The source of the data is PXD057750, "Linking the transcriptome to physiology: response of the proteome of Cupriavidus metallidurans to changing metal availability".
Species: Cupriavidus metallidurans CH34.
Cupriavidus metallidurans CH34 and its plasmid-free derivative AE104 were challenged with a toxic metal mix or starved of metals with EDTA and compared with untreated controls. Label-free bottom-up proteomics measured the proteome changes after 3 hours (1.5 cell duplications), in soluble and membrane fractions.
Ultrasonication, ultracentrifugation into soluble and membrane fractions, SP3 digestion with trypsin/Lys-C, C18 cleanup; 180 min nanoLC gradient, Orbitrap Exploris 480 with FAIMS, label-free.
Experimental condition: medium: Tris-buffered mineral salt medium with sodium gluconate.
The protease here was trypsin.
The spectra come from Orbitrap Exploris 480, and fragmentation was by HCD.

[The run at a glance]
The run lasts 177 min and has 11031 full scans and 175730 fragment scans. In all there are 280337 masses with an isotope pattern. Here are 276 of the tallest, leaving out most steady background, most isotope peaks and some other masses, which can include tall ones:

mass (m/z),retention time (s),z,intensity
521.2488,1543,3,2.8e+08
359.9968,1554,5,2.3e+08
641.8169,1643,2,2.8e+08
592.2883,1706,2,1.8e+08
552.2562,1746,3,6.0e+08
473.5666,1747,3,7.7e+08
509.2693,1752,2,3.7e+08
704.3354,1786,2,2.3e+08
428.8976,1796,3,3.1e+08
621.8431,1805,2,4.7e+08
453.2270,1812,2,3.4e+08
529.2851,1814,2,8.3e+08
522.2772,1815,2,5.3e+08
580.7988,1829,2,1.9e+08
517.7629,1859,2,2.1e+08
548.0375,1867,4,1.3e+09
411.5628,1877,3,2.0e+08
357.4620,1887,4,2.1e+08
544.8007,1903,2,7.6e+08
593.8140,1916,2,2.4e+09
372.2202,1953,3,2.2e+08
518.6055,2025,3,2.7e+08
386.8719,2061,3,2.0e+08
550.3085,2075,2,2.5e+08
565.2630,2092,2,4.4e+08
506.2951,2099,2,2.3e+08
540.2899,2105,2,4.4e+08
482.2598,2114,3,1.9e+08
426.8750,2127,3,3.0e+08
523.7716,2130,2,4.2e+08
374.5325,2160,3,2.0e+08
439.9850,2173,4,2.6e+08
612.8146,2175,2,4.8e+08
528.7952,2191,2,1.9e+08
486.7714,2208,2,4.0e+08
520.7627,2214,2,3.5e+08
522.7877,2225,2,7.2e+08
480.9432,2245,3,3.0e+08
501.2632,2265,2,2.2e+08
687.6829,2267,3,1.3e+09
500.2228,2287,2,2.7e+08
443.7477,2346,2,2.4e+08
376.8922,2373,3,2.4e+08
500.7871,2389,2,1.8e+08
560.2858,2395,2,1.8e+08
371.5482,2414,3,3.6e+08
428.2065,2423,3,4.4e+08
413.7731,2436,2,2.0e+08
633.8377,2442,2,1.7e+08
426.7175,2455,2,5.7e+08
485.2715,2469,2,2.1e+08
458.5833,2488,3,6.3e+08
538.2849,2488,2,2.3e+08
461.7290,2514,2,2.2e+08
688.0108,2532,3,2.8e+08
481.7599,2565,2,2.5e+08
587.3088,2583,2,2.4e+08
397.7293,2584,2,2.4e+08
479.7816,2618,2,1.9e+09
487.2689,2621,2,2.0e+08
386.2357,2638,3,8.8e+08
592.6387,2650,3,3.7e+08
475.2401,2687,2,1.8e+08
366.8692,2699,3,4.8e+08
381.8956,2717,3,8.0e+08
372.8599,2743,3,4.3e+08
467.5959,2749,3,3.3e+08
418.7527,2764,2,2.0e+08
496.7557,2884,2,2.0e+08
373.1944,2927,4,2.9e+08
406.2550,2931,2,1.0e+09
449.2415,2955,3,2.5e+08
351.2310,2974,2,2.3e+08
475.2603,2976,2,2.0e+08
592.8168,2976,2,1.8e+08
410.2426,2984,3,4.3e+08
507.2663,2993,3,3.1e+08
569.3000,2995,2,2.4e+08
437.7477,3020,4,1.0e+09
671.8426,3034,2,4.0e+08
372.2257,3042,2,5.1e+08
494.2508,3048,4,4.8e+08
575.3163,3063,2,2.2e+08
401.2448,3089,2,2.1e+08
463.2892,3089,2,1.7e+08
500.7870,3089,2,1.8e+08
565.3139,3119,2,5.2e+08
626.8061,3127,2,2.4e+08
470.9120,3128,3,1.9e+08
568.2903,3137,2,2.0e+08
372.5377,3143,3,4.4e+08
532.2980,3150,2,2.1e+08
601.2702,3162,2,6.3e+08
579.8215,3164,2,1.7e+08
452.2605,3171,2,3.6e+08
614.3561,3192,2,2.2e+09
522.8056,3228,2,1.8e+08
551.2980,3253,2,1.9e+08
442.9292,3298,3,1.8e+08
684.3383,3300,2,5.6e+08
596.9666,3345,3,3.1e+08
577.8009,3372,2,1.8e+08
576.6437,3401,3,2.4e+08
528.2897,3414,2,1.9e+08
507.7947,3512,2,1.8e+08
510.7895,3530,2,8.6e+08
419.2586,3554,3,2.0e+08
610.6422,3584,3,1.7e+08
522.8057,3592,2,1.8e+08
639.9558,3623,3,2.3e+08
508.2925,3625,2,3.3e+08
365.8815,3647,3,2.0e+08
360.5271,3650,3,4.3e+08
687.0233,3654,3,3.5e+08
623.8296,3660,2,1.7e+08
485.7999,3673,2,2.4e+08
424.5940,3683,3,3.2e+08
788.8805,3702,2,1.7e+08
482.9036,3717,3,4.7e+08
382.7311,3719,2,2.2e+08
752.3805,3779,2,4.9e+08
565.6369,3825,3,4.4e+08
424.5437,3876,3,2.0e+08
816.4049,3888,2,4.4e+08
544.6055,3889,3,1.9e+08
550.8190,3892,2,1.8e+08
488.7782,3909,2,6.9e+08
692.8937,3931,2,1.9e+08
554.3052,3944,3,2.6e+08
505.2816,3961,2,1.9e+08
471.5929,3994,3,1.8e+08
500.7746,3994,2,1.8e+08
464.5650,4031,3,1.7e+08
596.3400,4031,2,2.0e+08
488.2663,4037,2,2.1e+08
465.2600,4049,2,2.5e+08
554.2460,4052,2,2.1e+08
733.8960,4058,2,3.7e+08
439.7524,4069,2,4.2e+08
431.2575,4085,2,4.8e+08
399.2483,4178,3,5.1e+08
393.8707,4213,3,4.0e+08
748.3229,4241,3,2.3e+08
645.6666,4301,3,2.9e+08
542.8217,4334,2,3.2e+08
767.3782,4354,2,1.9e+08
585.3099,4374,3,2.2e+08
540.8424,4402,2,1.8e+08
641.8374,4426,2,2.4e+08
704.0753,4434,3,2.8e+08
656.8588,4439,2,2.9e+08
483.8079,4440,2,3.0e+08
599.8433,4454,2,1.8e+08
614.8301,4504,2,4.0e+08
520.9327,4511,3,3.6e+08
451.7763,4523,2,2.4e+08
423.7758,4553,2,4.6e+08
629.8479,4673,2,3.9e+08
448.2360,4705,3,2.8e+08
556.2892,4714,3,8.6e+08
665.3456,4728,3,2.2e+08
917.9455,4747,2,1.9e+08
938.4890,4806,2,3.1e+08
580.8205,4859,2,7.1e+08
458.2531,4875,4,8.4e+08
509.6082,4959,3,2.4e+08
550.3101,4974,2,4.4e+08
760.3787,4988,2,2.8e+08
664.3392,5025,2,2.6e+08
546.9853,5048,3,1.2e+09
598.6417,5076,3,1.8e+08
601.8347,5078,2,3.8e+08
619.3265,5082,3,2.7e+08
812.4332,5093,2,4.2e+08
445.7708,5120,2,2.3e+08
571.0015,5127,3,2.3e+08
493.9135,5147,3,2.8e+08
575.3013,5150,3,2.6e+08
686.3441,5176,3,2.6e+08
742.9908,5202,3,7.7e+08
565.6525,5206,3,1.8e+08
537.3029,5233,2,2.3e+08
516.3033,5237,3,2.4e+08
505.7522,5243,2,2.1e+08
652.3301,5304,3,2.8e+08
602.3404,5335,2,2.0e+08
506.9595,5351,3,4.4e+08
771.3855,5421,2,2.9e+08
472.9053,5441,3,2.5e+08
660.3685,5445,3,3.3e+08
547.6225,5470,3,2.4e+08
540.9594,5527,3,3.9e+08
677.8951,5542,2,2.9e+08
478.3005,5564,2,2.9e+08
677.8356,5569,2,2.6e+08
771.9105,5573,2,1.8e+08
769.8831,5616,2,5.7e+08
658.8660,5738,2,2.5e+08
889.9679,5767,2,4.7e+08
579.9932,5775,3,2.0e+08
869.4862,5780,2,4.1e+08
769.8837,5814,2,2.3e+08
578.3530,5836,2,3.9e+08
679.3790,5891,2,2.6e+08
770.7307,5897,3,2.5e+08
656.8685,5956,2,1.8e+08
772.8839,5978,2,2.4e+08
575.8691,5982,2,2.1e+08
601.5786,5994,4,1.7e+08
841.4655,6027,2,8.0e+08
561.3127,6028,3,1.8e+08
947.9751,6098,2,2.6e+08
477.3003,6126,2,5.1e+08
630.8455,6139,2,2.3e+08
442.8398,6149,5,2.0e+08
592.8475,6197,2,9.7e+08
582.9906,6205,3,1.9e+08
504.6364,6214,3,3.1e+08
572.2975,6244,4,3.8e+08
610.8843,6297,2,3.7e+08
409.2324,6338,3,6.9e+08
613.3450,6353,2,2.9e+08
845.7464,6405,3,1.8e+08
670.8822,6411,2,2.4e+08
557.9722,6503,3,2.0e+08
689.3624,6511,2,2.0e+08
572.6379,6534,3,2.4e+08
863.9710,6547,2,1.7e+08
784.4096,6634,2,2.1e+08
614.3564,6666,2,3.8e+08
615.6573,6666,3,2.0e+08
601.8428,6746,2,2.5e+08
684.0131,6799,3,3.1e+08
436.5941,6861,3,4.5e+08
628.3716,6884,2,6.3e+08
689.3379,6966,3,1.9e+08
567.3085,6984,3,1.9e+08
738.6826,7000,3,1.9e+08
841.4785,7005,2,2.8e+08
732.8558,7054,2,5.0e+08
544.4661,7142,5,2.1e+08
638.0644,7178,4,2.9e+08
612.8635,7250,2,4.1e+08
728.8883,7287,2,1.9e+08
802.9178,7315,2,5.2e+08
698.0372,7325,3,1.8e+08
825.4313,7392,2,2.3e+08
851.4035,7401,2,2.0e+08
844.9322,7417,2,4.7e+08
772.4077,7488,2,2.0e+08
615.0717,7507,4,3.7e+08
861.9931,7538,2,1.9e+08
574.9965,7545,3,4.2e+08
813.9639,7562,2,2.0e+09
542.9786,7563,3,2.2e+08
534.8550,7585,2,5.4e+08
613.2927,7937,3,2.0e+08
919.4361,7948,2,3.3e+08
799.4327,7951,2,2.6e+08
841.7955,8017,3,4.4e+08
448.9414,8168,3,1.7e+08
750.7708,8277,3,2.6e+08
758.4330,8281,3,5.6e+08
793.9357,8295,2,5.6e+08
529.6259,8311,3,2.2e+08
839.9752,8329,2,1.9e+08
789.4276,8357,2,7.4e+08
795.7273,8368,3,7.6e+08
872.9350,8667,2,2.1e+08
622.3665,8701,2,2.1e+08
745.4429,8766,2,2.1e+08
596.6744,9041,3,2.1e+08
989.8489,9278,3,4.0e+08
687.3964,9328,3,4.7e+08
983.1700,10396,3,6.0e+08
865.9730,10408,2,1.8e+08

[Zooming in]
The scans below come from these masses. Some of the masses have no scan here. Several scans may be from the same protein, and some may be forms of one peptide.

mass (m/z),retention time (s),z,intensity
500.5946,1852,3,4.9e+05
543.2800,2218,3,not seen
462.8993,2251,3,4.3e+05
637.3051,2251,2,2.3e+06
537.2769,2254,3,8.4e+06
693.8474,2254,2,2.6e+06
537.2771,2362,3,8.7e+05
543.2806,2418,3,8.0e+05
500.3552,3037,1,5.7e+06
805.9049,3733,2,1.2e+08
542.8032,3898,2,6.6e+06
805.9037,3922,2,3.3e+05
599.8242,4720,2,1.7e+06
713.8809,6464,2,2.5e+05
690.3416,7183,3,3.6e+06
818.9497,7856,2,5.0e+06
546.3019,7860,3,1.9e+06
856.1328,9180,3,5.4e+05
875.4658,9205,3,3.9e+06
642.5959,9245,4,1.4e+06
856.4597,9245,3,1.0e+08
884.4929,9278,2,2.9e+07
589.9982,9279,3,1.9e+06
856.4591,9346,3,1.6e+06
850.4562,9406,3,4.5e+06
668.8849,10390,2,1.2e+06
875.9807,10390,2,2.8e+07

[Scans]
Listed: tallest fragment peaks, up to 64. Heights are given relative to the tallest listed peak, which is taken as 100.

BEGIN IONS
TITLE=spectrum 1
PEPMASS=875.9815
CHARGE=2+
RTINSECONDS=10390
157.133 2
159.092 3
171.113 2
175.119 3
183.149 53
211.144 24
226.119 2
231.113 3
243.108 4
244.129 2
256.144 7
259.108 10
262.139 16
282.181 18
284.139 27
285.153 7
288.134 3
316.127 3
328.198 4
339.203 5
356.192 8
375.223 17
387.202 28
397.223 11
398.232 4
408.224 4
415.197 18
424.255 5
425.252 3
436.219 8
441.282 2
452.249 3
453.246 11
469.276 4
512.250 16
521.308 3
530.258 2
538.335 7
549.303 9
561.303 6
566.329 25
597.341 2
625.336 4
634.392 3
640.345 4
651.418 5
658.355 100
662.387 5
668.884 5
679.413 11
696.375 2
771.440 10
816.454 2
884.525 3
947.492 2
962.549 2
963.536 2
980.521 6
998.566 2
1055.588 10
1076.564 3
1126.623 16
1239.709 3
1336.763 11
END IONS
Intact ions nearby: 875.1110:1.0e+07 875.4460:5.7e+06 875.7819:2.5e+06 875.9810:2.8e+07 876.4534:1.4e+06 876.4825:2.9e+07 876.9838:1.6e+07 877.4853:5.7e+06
Annotated peaks:
ion	m/z
y2	262.139
y3	375.223
y4	561.303
y5	658.355
y6	771.440
y7	884.525
y8	998.566
y9	1055.588
y10	1126.623
y11	1239.709
y12	1336.763
y12^2	668.884
b2	259.108
b3	316.127
b4	415.197
b5	512.250
b6	625.336
b7	696.375
b10	980.521
y2-H2O	244.129
y5-H2O	640.345
a2	231.113
a3	288.134
a4	387.202
a6	597.341
int(PL-CO)	183.149
int(PL)	211.144
int(AGN)	243.108
int(PW-CO)	256.144
int(PLA)	282.181
int(PW)	284.139
int(PLAG)	339.203
int(LAGN)	356.192
int(IPW)	397.223
int(PLAGN)	453.246
int(PLAGNL)	566.329
imm(W)	159.092
Assignment: [Gln->pyro-Glu]-QFGVPLAGNLIPWIDK, 99%
Protein: Aspartate-semialdehyde dehydrogenase (asd, Q1LKH8)

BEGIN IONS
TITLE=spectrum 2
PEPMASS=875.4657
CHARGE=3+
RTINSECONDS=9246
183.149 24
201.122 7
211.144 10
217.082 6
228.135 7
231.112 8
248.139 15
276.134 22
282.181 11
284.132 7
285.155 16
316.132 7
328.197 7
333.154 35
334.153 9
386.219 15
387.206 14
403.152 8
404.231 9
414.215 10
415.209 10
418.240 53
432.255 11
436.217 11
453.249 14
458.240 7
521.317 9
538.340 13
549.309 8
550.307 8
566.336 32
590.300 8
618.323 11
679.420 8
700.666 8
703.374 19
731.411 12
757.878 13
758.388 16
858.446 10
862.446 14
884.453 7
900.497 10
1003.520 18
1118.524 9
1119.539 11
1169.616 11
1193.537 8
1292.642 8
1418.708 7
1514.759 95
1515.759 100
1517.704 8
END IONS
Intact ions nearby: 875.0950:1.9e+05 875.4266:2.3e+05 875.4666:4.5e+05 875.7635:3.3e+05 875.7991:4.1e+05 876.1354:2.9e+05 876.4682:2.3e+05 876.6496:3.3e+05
Annotated peaks:
ion	m/z
y4	418.240
y9	1003.520
y10	1118.524
y13	1514.759
y13^2	757.878
b2	276.134
b3	333.154
b9	884.453
y15-NH3^2	862.446
b3-NH3	316.132
b4-H2O	414.215
a2	248.139
int(PLA)	282.181
int(GNL)	285.155
y13 isotope	1515.759
Assignment: QFGVPLAGNLIPWIDK[Carboxymethyl]DLGNGVSR, 35%; or anything else, 65%
Protein: Aspartate-semialdehyde dehydrogenase (asd, Q1LKH8), if the peptide is right

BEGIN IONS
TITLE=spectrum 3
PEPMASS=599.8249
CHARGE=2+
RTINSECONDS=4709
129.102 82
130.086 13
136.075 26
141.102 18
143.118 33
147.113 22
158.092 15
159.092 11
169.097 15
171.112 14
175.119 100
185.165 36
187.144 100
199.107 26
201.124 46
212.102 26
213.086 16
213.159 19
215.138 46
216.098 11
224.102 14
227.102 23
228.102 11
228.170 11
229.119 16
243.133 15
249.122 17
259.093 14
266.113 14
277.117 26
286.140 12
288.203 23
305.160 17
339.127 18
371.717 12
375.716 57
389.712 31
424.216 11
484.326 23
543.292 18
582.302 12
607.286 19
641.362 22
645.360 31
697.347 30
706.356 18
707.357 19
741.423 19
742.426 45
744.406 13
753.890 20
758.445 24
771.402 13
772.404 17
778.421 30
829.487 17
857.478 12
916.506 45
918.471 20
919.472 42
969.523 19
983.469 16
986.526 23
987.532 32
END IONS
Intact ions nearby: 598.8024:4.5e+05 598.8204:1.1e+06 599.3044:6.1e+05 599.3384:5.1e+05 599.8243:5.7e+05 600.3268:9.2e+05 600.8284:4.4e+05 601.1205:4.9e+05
Annotated peaks:
ion	m/z
y1	175.119
y5	645.360
y6	758.445
y7	829.487
y8	916.506
y9	987.532
b2	212.102
y1-NH3	158.092
y6-NH3	741.423
y9-H2O	969.523
b3-NH3	266.113
b8-H2O	778.421
Assignment: NPASAILEIDR, 99%
Protein: Aspartate-semialdehyde dehydrogenase (asd, Q1LKH8)

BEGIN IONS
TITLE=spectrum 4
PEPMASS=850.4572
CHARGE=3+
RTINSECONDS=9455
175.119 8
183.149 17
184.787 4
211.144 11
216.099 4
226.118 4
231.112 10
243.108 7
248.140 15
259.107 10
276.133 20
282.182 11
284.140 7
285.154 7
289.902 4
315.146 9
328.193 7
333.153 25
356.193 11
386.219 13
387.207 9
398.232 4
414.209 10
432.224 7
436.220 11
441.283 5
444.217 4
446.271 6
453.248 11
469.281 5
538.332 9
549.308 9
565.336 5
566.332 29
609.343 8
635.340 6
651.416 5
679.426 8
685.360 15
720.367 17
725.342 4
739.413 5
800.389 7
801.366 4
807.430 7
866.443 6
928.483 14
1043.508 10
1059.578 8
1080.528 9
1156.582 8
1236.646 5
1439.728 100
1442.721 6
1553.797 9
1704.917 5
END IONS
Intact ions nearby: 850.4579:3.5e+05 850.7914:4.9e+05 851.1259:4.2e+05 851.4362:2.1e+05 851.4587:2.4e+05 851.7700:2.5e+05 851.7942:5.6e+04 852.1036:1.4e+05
Annotated peaks:
ion	m/z
y1	175.119
y7	685.360
y8	800.389
y9	928.483
y10	1043.508
y11	1156.582
y13	1439.728
y13^2	720.367
y20^2	1059.578
b2	276.133
b3	333.153
b4	432.224
b2-NH3	259.107
b3-H2O	315.146
b4-H2O	414.209
b9-H2O	866.443
a2	248.140
int(PL-CO)	183.149
int(PL)	211.144
int(AGN)	243.108
int(PLA)	282.182
int(PW)	284.140
int(GNL)	285.154
int(LAGN)	356.193
int(PLAGN)	453.248
int(PLAGNL)	566.332
Assignment: QFGVPLAGNLIPWIDKDLGN[Ammonia-loss]GVSR, 35%; or anything else, 65%
Protein: Aspartate-semialdehyde dehydrogenase (asd, Q1LKH8), if the peptide is right

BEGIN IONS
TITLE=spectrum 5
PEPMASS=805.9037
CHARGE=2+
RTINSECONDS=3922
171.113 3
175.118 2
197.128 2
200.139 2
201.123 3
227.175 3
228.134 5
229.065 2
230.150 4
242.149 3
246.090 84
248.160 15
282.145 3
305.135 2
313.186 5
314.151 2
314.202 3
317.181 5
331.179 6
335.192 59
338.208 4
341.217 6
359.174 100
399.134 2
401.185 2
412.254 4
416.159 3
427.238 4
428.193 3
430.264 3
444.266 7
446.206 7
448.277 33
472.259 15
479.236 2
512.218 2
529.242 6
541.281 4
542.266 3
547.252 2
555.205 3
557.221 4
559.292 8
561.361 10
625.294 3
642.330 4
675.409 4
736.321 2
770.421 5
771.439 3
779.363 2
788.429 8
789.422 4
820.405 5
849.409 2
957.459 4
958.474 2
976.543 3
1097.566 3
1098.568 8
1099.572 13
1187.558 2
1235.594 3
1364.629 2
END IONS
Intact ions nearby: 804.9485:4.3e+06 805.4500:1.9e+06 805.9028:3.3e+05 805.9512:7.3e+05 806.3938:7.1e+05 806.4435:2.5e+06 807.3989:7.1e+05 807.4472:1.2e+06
Annotated peaks:
ion	m/z
y2	248.160
y8	820.405
y9	957.459
y9^2	479.236
b3	338.208
y2-H2O	230.150
b9-H2O^2	472.259
a2	197.128
Assignment: [Gln->pyro-Glu]-QILSTQHGLSADETK, 90%
Protein: Aspartate-semialdehyde dehydrogenase (asd, Q1LKH8)

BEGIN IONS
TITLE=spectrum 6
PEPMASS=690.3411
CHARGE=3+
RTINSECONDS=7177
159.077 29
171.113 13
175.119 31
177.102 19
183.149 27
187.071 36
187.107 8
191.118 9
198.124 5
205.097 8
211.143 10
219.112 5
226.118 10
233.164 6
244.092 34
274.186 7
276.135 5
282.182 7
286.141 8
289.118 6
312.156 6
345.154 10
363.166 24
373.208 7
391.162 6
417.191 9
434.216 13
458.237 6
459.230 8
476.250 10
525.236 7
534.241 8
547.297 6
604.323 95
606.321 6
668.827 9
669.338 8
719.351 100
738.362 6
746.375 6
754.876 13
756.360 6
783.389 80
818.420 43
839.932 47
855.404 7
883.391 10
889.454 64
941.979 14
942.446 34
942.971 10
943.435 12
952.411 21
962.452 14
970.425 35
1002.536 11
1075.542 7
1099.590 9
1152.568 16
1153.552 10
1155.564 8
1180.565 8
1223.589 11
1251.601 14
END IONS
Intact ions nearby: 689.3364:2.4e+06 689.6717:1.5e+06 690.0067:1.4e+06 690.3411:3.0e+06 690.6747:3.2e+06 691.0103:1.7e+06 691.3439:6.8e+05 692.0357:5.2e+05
Annotated peaks: none made
Assignment: unassigned

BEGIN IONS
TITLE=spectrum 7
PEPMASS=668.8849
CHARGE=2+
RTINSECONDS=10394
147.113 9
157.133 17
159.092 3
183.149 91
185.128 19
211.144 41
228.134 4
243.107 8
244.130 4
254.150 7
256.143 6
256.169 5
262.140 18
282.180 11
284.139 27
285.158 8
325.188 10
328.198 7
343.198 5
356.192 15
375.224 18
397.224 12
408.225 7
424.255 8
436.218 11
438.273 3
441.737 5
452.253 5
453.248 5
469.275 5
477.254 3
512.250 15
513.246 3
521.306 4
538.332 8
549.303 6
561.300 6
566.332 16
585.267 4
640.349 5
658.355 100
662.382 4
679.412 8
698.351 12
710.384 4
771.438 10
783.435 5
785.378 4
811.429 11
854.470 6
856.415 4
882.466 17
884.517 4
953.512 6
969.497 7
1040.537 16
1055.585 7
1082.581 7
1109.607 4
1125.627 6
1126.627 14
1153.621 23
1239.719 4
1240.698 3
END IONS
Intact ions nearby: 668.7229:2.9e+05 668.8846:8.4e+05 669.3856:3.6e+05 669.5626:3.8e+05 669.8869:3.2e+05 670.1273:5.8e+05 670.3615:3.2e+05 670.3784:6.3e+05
Compared with scan 1, this peptide measures about 414.19 Da lighter. The two peak together, so the shorter may have broken off the longer in the ion source. The peaks in common include that scan's y3, y4, y5, y6, y7, y9, y10 and y11. Shifted by that mass: scan 1's b6 to 211.144 (b2 here), b7 to 282.180 (b3 here), b10 to 566.332 (b6 here).
Annotated peaks:
ion	m/z
y1	147.113
y2	262.140
y3	375.224
y4	561.300
y5	658.355
y6	771.438
y7	884.517
y9	1055.585
y10	1126.627
y11	1239.719
b2	211.144
b3	282.180
b5	453.248
b6	566.332
b7	679.412
y2-H2O	244.130
y5-H2O	640.349
y10-NH3	1109.607
b5-NH3	436.218
b6-NH3	549.303
b7-NH3	662.382
a2	183.149
a6	538.332
int(LA-CO)	157.133
int(LA)	185.128
int(NL)	228.134
int(AGN)	243.107
int(PW-CO)	256.143
int(PW)	284.139
int(GNL)	285.158
int(LAGN)	356.192
int(IPW)	397.224
int(NLIP)	438.273
int(PWID)	512.250
imm(W)	159.092
Assignment: PLAGNLIPWIDK, 99%
Protein: Aspartate-semialdehyde dehydrogenase (asd, Q1LKH8)

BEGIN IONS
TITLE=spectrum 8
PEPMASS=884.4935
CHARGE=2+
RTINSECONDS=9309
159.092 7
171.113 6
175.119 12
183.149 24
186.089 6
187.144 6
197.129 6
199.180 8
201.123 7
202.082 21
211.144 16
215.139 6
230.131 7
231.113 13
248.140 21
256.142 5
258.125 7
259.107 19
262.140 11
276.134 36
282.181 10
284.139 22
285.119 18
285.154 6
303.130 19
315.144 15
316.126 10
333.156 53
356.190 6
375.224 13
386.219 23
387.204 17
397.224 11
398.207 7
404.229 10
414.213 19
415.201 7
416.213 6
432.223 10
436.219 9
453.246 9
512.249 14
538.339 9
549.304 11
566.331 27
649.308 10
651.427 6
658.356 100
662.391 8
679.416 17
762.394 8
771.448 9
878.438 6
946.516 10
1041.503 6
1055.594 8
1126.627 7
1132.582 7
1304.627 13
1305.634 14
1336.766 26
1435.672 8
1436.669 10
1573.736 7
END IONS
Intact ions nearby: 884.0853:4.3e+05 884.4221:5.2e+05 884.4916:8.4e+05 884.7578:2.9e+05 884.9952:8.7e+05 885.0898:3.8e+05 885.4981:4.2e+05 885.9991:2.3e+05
Against scan 1, this peptide measures about 17.02 Da heavier. Recurring here: scan 1's y2, y3, y5, y6, y9, y10 and y12. Moved by the same mass: that scan's b2 to 276.134, b3 to 333.156, b4 to 432.223.
Annotated peaks:
ion	m/z
y2	262.140
y3	375.224
y5	658.356
y6	771.448
y9	1055.594
y10	1126.627
y12	1336.766
b2	276.134
b3	333.156
b4	432.223
b2-H2O	258.125
b2-NH3	259.107
b3-H2O	315.144
b3-NH3	316.126
b4-H2O	414.213
b4-NH3	415.201
b5-NH3	512.249
a2	248.140
a4	404.229
int(PL-CO)	183.149
int(VP)	197.129
int(PL)	211.144
int(PW-CO)	256.142
int(PLA)	282.181
int(PW)	284.139
int(GNL)	285.154
int(LAGN)	356.190
int(IPW)	397.224
int(PLAGN)	453.246
int(PLAGNL)	566.331
imm(W)	159.092
Assignment: QFGVPLAGNLIPWIDK, 99%
Protein: Aspartate-semialdehyde dehydrogenase (asd, Q1LKH8)

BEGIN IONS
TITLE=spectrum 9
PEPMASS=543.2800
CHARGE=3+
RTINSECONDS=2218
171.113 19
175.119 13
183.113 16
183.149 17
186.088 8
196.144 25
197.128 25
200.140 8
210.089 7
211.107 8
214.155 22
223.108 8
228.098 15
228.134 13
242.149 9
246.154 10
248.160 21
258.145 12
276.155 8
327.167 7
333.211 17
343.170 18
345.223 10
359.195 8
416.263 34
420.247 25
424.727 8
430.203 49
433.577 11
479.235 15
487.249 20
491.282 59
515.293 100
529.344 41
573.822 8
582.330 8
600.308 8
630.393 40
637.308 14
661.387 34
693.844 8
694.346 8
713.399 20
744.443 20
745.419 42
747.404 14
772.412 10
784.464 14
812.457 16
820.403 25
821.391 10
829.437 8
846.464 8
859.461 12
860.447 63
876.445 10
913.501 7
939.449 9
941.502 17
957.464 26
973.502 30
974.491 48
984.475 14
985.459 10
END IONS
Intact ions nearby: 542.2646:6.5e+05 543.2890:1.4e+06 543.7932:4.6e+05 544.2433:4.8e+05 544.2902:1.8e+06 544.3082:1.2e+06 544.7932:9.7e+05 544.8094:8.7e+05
Against scan 5, this peptide measures about 17.03 Da heavier. The peaks in common include scan 5's y2, y8, y9 and y9^2.
Annotated peaks:
ion	m/z
y2	248.160
y8	820.403
y9	957.464
y9^2	479.235
y12^2	637.308
y13^2	693.844
b2	242.149
y3-H2O	359.195
y9-H2O	939.449
a2	214.155
y13^2 isotope	694.346
Assignment: QILSTQHGLSADETK, 90%
Protein: Aspartate-semialdehyde dehydrogenase (asd, Q1LKH8)

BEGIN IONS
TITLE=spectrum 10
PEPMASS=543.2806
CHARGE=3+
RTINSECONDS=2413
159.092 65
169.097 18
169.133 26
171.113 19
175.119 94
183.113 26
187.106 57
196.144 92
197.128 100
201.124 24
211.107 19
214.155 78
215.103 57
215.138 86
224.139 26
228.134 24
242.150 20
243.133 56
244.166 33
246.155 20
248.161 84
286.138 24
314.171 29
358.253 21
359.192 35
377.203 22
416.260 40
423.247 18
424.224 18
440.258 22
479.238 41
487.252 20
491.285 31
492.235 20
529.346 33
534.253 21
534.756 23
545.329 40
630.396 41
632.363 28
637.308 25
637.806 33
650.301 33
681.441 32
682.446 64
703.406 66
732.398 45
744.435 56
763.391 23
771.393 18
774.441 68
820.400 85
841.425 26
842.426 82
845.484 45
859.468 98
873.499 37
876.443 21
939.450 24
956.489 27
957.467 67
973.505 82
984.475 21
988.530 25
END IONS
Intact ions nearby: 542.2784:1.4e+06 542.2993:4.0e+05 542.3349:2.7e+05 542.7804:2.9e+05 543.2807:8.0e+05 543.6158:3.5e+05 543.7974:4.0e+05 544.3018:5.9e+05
The same precursor as scan 9, but 3 min later. Recurring here: that scan's b2, y2, y8, y9, y9^2 and y12^2.
Annotated peaks:
ion	m/z
y2	248.161
y3	377.203
y4	492.235
y6	650.301
y7	763.391
y8	820.400
y9	957.467
y9^2	479.238
y12^2	637.308
b2	242.150
y3-H2O	359.192
y9-H2O	939.450
y10-H2O^2	534.253
y10-NH3^2	534.756
b2-H2O	224.139
b8-H2O^2	424.224
a2	214.155
y12^2 isotope	637.806
Assignment: QILSTQHGLSADETK, 99%
Protein: Aspartate-semialdehyde dehydrogenase (asd, Q1LKH8)

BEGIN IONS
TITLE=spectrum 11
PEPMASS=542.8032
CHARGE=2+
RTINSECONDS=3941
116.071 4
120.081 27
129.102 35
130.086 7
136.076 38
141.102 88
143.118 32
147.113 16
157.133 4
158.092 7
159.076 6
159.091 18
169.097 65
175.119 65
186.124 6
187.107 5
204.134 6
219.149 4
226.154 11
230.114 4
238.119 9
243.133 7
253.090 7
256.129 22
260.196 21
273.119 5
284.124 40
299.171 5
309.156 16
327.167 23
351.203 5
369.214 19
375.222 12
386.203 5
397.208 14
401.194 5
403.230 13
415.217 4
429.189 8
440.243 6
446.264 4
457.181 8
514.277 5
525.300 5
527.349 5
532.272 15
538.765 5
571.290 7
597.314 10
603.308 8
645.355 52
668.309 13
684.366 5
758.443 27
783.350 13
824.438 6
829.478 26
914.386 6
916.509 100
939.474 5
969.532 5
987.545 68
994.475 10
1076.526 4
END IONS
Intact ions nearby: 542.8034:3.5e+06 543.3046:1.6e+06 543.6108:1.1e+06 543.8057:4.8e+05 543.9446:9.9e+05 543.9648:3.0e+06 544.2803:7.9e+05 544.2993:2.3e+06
Relative to scan 3, this peptide measures about 114.04 Da lighter. Shared peaks include that scan's y1, y5, y6, y7, y8 and y9.
Annotated peaks:
ion	m/z
y1	175.119
y3	403.230
y4	532.272
y5	645.355
y6	758.443
y7	829.478
y8	916.509
y9	987.545
b2	169.097
b3	256.129
b4	327.167
y1-NH3	158.092
y2-NH3	273.119
y3-NH3	386.203
y9-H2O	969.532
b3-H2O	238.119
b4-H2O	309.156
a2	141.102
a4	299.171
int(AS)	159.076
int(ASA)	230.114
int(LE)	243.133
Assignment: PASAILEIDR, 99%
Protein: Aspartate-semialdehyde dehydrogenase (asd, Q1LKH8)

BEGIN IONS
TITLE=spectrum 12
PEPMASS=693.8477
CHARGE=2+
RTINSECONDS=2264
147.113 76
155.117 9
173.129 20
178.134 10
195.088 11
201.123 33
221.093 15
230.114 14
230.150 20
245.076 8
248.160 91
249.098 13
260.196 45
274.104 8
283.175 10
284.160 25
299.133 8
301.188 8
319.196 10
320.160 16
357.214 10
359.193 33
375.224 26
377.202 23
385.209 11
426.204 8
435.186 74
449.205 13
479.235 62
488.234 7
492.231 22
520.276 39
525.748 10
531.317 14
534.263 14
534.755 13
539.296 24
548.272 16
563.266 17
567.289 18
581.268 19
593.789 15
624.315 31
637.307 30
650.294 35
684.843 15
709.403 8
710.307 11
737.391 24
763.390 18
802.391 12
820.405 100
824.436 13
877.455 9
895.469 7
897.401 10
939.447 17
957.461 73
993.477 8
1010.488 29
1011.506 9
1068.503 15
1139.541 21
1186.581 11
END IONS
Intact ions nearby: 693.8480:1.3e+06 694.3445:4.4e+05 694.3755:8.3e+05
Compared with scan 9, the neutral mass is about 241.14 Da lighter. Shared peaks include scan 9's y2, y8, y9, y9^2 and y12^2.
Annotated peaks:
ion	m/z
y1	147.113
y2	248.160
y3	377.202
y4	492.231
y5	563.266
y6	650.294
y7	763.390
y8	820.405
y9	957.461
y9^2	479.235
y11	1186.581
y11^2	593.789
y12^2	637.307
b2	201.123
b5	567.289
b6	624.315
b7	737.391
b8	824.436
b9	895.469
b10	1010.488
b11	1139.541
y2-H2O	230.150
y3-H2O	359.193
y8-H2O	802.391
y9-H2O	939.447
y10-NH3	1068.503
y10-H2O^2	534.263
y10-NH3^2	534.755
b3-H2O	284.160
b9-H2O	877.455
b10-NH3	993.477
a2	173.129
a5	539.296
a7	709.403
p-H2O^2	684.843
int(HG)	195.088
int(TQ)	230.114
int(DE)	245.076
int(SAD)	274.104
Assignment: LSTQHGLSADETK, 99%
Protein: Aspartate-semialdehyde dehydrogenase (asd, Q1LKH8)

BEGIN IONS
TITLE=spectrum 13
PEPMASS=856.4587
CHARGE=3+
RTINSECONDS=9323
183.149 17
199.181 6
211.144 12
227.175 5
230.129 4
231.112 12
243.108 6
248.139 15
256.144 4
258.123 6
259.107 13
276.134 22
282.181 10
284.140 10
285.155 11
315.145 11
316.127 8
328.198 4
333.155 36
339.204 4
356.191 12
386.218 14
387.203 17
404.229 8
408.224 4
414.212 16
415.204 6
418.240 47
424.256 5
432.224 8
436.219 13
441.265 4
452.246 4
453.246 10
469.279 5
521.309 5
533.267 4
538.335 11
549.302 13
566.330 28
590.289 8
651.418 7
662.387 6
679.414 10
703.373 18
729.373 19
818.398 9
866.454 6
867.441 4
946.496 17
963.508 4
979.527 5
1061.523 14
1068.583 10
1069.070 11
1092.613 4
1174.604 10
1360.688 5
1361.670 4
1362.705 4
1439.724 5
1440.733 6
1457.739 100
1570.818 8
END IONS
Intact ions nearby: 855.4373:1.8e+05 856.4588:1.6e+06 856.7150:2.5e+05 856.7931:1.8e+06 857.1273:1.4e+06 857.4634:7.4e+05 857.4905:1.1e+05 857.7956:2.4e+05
Relative to scan 8, the neutral mass is about 799.38 Da heavier. Shared peaks include scan 8's b2, b3 and b4. Shifted by that mass: scan 8's y2 to 1061.523 (y10 here), y3 to 1174.604 (y11 here), y5 to 1457.739 (y13 here), y6 to 1570.818 (y14 here).
Annotated peaks:
ion	m/z
y4	418.240
y5	533.267
y6	590.289
y7	703.373
y8	818.398
y9	946.496
y10	1061.523
y11	1174.604
y12	1360.688
y13	1457.739
y13^2	729.373
y14	1570.818
y18^2	963.508
y20^2	1068.583
b2	276.134
b3	333.155
b4	432.224
y13-H2O	1439.724
b2-H2O	258.123
b2-NH3	259.107
b3-H2O	315.145
b3-NH3	316.127
b4-H2O	414.212
b9-H2O	866.454
b9-NH3	867.441
b10-H2O	979.527
b11-H2O	1092.613
a2	248.139
a4	404.229
int(PL-CO)	183.149
int(LI-CO)	199.181
int(PL)	211.144
int(LI)	227.175
int(AGN)	243.108
int(PW-CO)	256.144
int(PLA)	282.181
int(PW)	284.140
int(GNL)	285.155
int(PLAG)	339.204
int(LAGN)	356.191
int(PLAGN)	453.246
int(PLAGNL)	566.330
y13-H2O isotope	1440.733
Assignment: QFGVPLAGNLIPWIDKDLGN[Deamidated]GVSR, 99%
Protein: Aspartate-semialdehyde dehydrogenase (asd, Q1LKH8)

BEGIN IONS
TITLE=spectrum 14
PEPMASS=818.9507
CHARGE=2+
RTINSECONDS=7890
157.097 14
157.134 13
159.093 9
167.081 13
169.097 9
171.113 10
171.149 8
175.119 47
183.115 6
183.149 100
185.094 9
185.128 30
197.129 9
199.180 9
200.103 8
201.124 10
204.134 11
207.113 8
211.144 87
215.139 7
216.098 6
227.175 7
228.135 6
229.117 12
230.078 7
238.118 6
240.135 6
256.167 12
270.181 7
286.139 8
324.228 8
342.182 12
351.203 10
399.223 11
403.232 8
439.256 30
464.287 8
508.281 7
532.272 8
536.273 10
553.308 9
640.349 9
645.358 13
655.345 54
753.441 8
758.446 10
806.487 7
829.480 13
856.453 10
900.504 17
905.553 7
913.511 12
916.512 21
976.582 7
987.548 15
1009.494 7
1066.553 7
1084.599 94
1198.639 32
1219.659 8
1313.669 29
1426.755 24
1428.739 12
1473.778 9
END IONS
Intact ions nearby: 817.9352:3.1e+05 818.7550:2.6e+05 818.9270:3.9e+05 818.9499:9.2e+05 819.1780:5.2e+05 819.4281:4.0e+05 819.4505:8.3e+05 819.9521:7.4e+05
Against scan 3, this peptide measures about 438.25 Da heavier. The peaks in common include scan 3's y1, y5, y6, y7, y8 and y9.
Annotated peaks:
ion	m/z
y1	175.119
y3	403.232
y4	532.272
y5	645.358
y6	758.446
y7	829.480
y8	916.512
y9	987.548
y10	1084.599
y11	1198.639
y12	1313.669
y13	1426.755
b2	211.144
b3	324.228
b4	439.256
b5-NH3	536.273
a2	183.149
int(AI-CO)	157.134
int(PA)	169.097
int(AI)	185.128
int(LL-CO)	199.180
int(LD-CO)	201.124
int(LL)	227.175
int(LD)	229.117
int(DN)	230.078
Assignment: PLLDNPASAILEIDR, 99%
Protein: Aspartate-semialdehyde dehydrogenase (asd, Q1LKH8)

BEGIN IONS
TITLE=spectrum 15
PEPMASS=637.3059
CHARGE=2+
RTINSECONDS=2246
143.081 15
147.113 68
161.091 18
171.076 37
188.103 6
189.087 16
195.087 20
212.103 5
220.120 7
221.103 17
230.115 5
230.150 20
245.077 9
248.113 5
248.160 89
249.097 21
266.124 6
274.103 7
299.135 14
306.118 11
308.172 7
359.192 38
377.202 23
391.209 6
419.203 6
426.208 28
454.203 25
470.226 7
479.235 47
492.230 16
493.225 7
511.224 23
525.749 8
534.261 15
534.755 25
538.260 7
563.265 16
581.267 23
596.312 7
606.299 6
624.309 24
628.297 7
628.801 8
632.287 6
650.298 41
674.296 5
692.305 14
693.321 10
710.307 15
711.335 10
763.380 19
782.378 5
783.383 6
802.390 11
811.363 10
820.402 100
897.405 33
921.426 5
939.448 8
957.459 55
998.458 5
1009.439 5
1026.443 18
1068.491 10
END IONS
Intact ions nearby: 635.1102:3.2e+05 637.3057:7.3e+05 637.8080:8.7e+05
Relative to scan 12, this peptide measures about 113.08 Da lighter. The peaks in common include scan 12's y3, y4, y5, y6, y7, y8, y9 and y9^2. Moved by the same mass: scan 12's b5 to 454.203 (b4 here), b6 to 511.224 (b5 here), b7 to 624.309 (b6 here), b9 to 782.378 (b8 here), b10 to 897.405 (b9 here).
Annotated peaks:
ion	m/z
y1	147.113
y2	248.160
y3	377.202
y4	492.230
y5	563.265
y6	650.298
y7	763.380
y8	820.402
y9	957.459
y9^2	479.235
b2	189.087
b4	454.203
b5	511.224
b6	624.309
b7	711.335
b8	782.378
b9	897.405
b10	1026.443
y2-H2O	230.150
y3-H2O	359.192
y6-H2O	632.287
y8-H2O	802.390
y9-H2O	939.448
y9-H2O^2	470.226
y10-NH3	1068.491
y10-H2O^2	534.261
y10-NH3^2	534.755
b2-H2O	171.076
b3-H2O	299.135
b6-H2O	606.299
a2	161.091
a4	426.208
a6	596.312
a10	998.458
p-H2O^2	628.297
int(HG)	195.087
int(TQ-H2O)	212.103
int(TQ)	230.115
int(DE)	245.077
int(QH)	266.124
int(SAD)	274.103
int(HGL)	308.172
p-H2O^2 isotope	628.801
Assignment: STQHGLSADETK, 99%
Protein: Aspartate-semialdehyde dehydrogenase (asd, Q1LKH8)

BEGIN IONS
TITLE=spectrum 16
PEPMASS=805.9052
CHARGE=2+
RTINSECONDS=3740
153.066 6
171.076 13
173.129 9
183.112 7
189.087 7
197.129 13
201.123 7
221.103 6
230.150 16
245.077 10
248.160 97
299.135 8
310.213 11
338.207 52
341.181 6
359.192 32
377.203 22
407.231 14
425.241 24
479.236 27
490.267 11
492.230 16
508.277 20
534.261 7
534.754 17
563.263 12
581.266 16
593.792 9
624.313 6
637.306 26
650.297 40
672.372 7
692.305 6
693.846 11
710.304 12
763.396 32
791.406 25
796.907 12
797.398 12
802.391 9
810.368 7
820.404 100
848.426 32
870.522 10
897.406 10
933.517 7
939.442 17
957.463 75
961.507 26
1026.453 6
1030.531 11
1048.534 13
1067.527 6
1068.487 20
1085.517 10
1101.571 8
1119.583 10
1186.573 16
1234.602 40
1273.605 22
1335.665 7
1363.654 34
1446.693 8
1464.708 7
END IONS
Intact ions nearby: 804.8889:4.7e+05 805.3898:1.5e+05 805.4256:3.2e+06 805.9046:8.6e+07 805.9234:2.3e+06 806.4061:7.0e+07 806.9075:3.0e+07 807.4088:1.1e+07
The same precursor as scan 5, but 3 min earlier. Recurring here: that scan's b3, y2, y8, y9 and y9^2.
Annotated peaks:
ion	m/z
y2	248.160
y3	377.203
y4	492.230
y5	563.263
y6	650.297
y7	763.396
y8	820.404
y9	957.463
y9^2	479.236
y10	1085.517
y11	1186.573
y11^2	593.792
y12	1273.605
y12^2	637.306
y13^2	693.846
b3	338.207
b4	425.241
b7	791.406
b8	848.426
b9	961.507
b10	1048.534
b11	1119.583
b12	1234.602
b13	1363.654
b14	1464.708
y2-H2O	230.150
y3-H2O	359.192
y8-H2O	802.391
y9-H2O	939.442
y10-H2O	1067.527
y10-NH3	1068.487
y10-H2O^2	534.261
y10-NH3^2	534.754
b4-H2O	407.231
b5-H2O	508.277
b10-H2O	1030.531
b11-H2O	1101.571
b14-H2O	1446.693
a2	197.129
a3	310.213
a9	933.517
p-H2O^2	796.907
p-NH3^2	797.398
int(ST-H2O)	171.076
int(LS-CO)	173.129
int(LS-H2O)	183.112
int(ST)	189.087
int(LS)	201.123
int(DE)	245.077
Assignment: [Gln->pyro-Glu]-QILSTQHGLSADETK, 99%
Protein: Aspartate-semialdehyde dehydrogenase (asd, Q1LKH8)

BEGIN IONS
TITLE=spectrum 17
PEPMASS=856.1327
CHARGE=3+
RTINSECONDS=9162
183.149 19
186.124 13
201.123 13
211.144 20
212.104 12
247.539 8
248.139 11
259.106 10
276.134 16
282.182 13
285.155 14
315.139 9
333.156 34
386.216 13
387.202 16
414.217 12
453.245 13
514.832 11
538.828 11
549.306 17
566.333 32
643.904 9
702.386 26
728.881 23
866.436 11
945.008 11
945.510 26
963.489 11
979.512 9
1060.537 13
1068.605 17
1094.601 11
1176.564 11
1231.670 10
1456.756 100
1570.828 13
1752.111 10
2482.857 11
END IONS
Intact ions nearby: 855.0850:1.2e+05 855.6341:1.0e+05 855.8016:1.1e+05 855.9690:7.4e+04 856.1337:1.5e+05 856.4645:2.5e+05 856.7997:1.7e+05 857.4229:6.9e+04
Relative to scan 13, this peptide measures about 0.98 Da lighter. Recurring here: scan 13's b2 and b3. Shifted by that mass, divided by the ion's charge: that scan's y7 to 702.386, y9 to 945.510, y10 to 1060.537, y13 to 1456.756, y13^2 to 728.881.
Annotated peaks:
ion	m/z
y7	702.386
y9	945.510
y10	1060.537
y13	1456.756
y13^2	728.881
b2	276.134
b3	333.156
b2-NH3	259.106
b4-H2O	414.217
a2	248.139
int(PL-CO)	183.149
int(PL)	211.144
int(PLA)	282.182
int(GNL)	285.155
int(PLAGN)	453.245
int(PLAGNL)	566.333
Assignment: QFGVPLAGNLIPWIDKDLGNGVSR, 90%
Protein: Aspartate-semialdehyde dehydrogenase (asd, Q1LKH8)

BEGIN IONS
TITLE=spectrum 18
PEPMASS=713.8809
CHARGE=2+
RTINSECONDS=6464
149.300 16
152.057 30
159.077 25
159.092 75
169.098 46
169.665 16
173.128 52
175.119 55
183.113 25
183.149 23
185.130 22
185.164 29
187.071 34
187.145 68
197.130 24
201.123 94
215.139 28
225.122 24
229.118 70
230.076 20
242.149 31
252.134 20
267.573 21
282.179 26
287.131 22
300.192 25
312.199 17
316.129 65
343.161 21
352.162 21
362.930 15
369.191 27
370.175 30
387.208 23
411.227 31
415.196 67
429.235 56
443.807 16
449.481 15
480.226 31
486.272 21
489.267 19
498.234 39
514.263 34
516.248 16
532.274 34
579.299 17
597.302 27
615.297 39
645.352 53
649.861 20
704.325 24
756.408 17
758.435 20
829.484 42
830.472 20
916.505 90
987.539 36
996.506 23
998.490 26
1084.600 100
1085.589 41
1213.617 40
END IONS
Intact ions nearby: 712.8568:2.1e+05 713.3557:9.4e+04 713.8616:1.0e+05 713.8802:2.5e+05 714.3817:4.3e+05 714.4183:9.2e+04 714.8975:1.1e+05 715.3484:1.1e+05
Relative to scan 14, the neutral mass is about 210.14 Da lighter. Shared peaks include scan 14's y1, y4, y5, y6, y7, y8, y9 and y10. Shifted by that mass: that scan's b4 to 229.118 (b2 here).
Annotated peaks:
ion	m/z
y1	175.119
y4	532.274
y5	645.352
y6	758.435
y7	829.484
y8	916.505
y9	987.539
y10	1084.600
b2	229.118
b3	343.161
y4-H2O	514.263
a2	201.123
int(NPAS)	370.175
Assignment: LDNPASAILEIDR, 99%
Protein: Aspartate-semialdehyde dehydrogenase (asd, Q1LKH8)

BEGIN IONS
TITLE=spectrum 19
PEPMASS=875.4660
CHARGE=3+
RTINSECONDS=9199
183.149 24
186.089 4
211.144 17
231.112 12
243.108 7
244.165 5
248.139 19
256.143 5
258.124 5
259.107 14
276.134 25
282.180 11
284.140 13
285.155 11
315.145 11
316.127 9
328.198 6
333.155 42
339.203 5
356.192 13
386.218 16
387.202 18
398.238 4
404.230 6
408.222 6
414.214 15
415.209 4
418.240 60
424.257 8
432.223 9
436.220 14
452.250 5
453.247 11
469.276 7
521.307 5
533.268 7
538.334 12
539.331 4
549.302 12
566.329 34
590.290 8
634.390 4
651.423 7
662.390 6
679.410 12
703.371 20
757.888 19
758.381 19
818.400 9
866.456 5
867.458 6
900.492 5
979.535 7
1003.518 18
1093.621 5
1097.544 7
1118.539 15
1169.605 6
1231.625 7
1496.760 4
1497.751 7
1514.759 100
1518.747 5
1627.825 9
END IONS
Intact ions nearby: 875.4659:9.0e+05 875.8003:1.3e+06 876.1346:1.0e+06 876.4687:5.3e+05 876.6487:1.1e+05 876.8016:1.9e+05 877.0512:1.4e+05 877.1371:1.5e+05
Annotated peaks:
ion	m/z
y4	418.240
y9	1003.518
y10	1118.539
y11	1231.625
y13	1514.759
y13^2	757.888
b2	276.134
b3	333.155
b4	432.223
y13-H2O	1496.760
b2-H2O	258.124
b2-NH3	259.107
b3-H2O	315.145
b3-NH3	316.127
b4-H2O	414.214
b9-H2O	866.456
b10-H2O	979.535
a2	248.139
a4	404.230
int(PL-CO)	183.149
int(PL)	211.144
int(AGN)	243.108
int(PW-CO)	256.143
int(PLA)	282.180
int(PW)	284.140
int(GNL)	285.155
int(PLAG)	339.203
int(LAGN)	356.192
int(GNLI)	398.238
int(PLAGN)	453.247
int(PLAGNL)	566.329
b9-H2O isotope	867.458
y13-H2O isotope	1497.751
Assignment: QFGVPLAGNLIPWIDK[Carboxymethyl]DLGNGVSR, 25%; or anything else, 75%
Protein: Aspartate-semialdehyde dehydrogenase (asd, Q1LKH8), if the peptide is right

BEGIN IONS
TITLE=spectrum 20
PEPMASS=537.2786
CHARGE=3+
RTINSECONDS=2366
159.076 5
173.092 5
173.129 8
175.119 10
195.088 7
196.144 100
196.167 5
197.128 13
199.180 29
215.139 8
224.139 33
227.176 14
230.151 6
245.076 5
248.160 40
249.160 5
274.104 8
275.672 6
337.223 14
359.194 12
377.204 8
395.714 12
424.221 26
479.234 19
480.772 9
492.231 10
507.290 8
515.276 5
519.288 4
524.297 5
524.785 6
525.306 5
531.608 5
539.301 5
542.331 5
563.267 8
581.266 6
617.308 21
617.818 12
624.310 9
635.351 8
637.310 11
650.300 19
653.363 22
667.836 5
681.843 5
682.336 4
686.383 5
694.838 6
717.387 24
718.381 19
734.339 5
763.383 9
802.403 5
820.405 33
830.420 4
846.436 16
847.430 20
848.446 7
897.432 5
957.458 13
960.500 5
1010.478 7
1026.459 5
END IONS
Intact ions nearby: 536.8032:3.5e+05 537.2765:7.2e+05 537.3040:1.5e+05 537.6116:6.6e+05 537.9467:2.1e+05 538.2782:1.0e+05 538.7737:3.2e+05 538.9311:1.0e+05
Annotated peaks:
ion	m/z
y2	248.160
y3	377.204
y4	492.231
y5	563.267
y6	650.300
y7	763.383
y8	820.405
y9	957.458
y9^2	479.234
b5	525.306
b6	653.363
b7^2	395.714
b8	847.430
b8^2	424.221
b9^2	480.772
b12^2	617.308
b13^2	681.843
y2-H2O	230.151
y3-H2O	359.194
y8-H2O	802.403
b2-H2O	224.139
b3-H2O	337.223
b5-H2O	507.290
b6-H2O	635.351
b8-NH3	830.420
b10-H2O^2	515.276
p-NH3^3	531.608
int(SA)	159.076
int(HG)	195.088
int(IL-CO)	199.180
int(IL)	227.176
int(DE)	245.076
int(SAD)	274.104
Assignment: QILST[Dehydrated]QHGLSADETK, 45%; or QILS[Dehydrated]TQHGLSADETK, 25%; or anything else, 30%
The fragments leave the site open.
Protein: Aspartate-semialdehyde dehydrogenase (asd, Q1LKH8), if the peptide is right

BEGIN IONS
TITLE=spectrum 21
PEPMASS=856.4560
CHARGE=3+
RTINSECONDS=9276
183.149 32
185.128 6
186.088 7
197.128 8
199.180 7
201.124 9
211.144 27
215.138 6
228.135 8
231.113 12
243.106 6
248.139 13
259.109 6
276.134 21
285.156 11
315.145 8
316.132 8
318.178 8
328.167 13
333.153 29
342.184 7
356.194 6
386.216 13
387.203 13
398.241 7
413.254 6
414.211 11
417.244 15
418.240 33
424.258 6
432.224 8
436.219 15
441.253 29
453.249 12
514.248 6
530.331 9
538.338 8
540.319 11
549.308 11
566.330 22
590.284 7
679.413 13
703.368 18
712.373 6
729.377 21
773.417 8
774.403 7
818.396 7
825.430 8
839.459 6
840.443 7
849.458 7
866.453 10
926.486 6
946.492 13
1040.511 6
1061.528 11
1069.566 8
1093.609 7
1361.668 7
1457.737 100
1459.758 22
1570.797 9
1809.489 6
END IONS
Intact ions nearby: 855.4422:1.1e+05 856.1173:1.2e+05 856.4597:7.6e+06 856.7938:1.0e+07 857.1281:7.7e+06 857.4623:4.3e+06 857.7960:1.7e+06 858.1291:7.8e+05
Same precursor as scan 13. The peaks in common include that scan's y6, y7, y8, y9, y10, y13, y13^2 and y14.
Annotated peaks:
ion	m/z
y4	418.240
y6	590.284
y7	703.368
y8	818.396
y9	946.492
y10	1061.528
y13	1457.737
y13^2	729.377
y14	1570.797
b2	276.134
b3	333.153
b4	432.224
b2-NH3	259.109
b3-H2O	315.145
b3-NH3	316.132
b4-H2O	414.211
b9-H2O	866.453
b11-NH3	1093.609
a2	248.139
int(PL-CO)	183.149
int(LA)	185.128
int(VP)	197.128
int(PL)	211.144
int(NL)	228.135
int(AGN)	243.106
int(GNL)	285.156
int(LAGN)	356.194
int(GNLI)	398.241
int(PLAGNL)	566.330
Assignment: QFGVPLAGNLIPWIDKDLGN[Deamidated]GVSR, 90%
Protein: Aspartate-semialdehyde dehydrogenase (asd, Q1LKH8)

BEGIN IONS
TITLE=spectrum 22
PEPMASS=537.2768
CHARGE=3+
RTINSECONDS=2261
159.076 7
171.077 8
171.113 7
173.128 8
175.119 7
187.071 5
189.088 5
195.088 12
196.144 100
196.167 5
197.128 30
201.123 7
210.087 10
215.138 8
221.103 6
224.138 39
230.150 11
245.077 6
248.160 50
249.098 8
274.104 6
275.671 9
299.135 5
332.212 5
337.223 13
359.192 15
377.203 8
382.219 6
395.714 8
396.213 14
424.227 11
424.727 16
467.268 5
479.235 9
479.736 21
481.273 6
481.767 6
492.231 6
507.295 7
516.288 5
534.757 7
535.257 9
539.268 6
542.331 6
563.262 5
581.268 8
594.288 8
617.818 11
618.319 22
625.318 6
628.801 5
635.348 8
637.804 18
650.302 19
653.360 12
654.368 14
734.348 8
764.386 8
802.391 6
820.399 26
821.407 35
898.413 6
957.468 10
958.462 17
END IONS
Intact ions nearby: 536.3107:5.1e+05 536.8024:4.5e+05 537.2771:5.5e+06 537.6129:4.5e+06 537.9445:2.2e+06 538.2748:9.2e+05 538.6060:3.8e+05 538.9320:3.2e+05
Against scan 9, this peptide measures about 18.01 Da lighter. Shared peaks include that scan's y2, y8, y9 and y9^2.
Annotated peaks:
ion	m/z
y2	248.160
y3	377.203
y4	492.231
y5	563.262
y6	650.302
y8	820.399
y9	957.468
y9^2	479.235
b6	653.360
b7^2	395.714
b8^2	424.227
y2-H2O	230.150
y3-H2O	359.192
y8-H2O	802.391
y10-NH3^2	534.757
b2-H2O	224.138
b3-H2O	337.223
b5-H2O	507.295
b6-H2O	635.348
int(SAD)	274.104
int(ST[Dehydrated]Q)	299.135
y10-NH3^2 isotope	535.257
Assignment: QILST[Dehydrated]QHGLSADETK, 55%; or QILS[Dehydrated]TQHGLSADETK, 30%; or anything else, 15%
The fragments leave the site open.
Protein: Aspartate-semialdehyde dehydrogenase (asd, Q1LKH8)

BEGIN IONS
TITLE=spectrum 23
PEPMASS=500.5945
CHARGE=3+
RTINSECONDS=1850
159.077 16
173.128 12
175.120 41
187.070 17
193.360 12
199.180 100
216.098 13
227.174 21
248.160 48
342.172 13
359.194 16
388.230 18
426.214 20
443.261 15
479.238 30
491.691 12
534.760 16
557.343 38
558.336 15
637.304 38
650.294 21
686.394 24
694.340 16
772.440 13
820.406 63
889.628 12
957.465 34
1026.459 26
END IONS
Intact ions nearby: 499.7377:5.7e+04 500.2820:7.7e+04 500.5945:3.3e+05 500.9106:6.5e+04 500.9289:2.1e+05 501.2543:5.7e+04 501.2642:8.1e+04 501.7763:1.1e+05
Against scan 12, the neutral mass is about 113.08 Da heavier. Recurring here: scan 12's y2, y6, y8, y9, y9^2 and y12^2.
Annotated peaks:
ion	m/z
y2	248.160
y6	650.294
y8	820.406
y9	957.465
y9^2	479.238
y12^2	637.304
b2	227.174
y3-H2O	359.194
y10-NH3^2	534.760
a2	199.180
int(SA)	159.077
int(AD)	187.070
Assignment: ILSTQHGLSADETK, 90%
Protein: Aspartate-semialdehyde dehydrogenase (asd, Q1LKH8)

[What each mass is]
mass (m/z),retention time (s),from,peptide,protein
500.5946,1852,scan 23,ILSTQHGLSADETK,asd
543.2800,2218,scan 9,QILSTQHGLSADETK,asd
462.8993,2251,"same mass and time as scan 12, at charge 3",LSTQHGLSADETK,asd
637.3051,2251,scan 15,STQHGLSADETK,asd
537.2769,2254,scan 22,QILST[Dehydrated]QHGLSADETK (site uncertain),asd
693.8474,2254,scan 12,LSTQHGLSADETK,asd
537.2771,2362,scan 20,QILST[Dehydrated]QHGLSADETK (only a guess),"asd, if the peptide is right"
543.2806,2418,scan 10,QILSTQHGLSADETK,asd
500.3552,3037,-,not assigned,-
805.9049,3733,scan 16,[Gln->pyro-Glu]-QILSTQHGLSADETK,asd
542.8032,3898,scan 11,PASAILEIDR,asd
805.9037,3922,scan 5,[Gln->pyro-Glu]-QILSTQHGLSADETK,asd
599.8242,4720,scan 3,NPASAILEIDR,asd
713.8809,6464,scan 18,LDNPASAILEIDR,asd
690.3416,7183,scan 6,not assigned,-
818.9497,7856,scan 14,PLLDNPASAILEIDR,asd
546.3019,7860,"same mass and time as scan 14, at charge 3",PLLDNPASAILEIDR,asd
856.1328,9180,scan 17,QFGVPLAGNLIPWIDKDLGNGVSR,asd
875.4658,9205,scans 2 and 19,QFGVPLAGNLIPWIDK[Carboxymethyl]DLGNGVSR (only a guess),"asd, if the peptide is right"
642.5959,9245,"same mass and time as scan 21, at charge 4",QFGVPLAGNLIPWIDKDLGN[Deamidated]GVSR,asd
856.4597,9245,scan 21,QFGVPLAGNLIPWIDKDLGN[Deamidated]GVSR,asd
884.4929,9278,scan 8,QFGVPLAGNLIPWIDK,asd
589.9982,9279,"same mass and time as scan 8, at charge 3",QFGVPLAGNLIPWIDK,asd
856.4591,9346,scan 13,QFGVPLAGNLIPWIDKDLGN[Deamidated]GVSR,asd
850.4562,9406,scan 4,QFGVPLAGNLIPWIDKDLGN[Ammonia-loss]GVSR (only a guess),"asd, if the peptide is right"
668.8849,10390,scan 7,PLAGNLIPWIDK,asd
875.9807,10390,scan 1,[Gln->pyro-Glu]-QFGVPLAGNLIPWIDK,asd

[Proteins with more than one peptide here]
- Scans 1, 3, 5, 7, 8, 9, 10, 11, 12, 13, 14, 15, 16, 17, 18, 21, 22 and 23: 11 peptides of Aspartate-semialdehyde dehydrogenase (asd, Q1LKH8). These scans cover residues 187-240 of its 378 residues. Scans 2, 4, 19 and 20 may belong here too.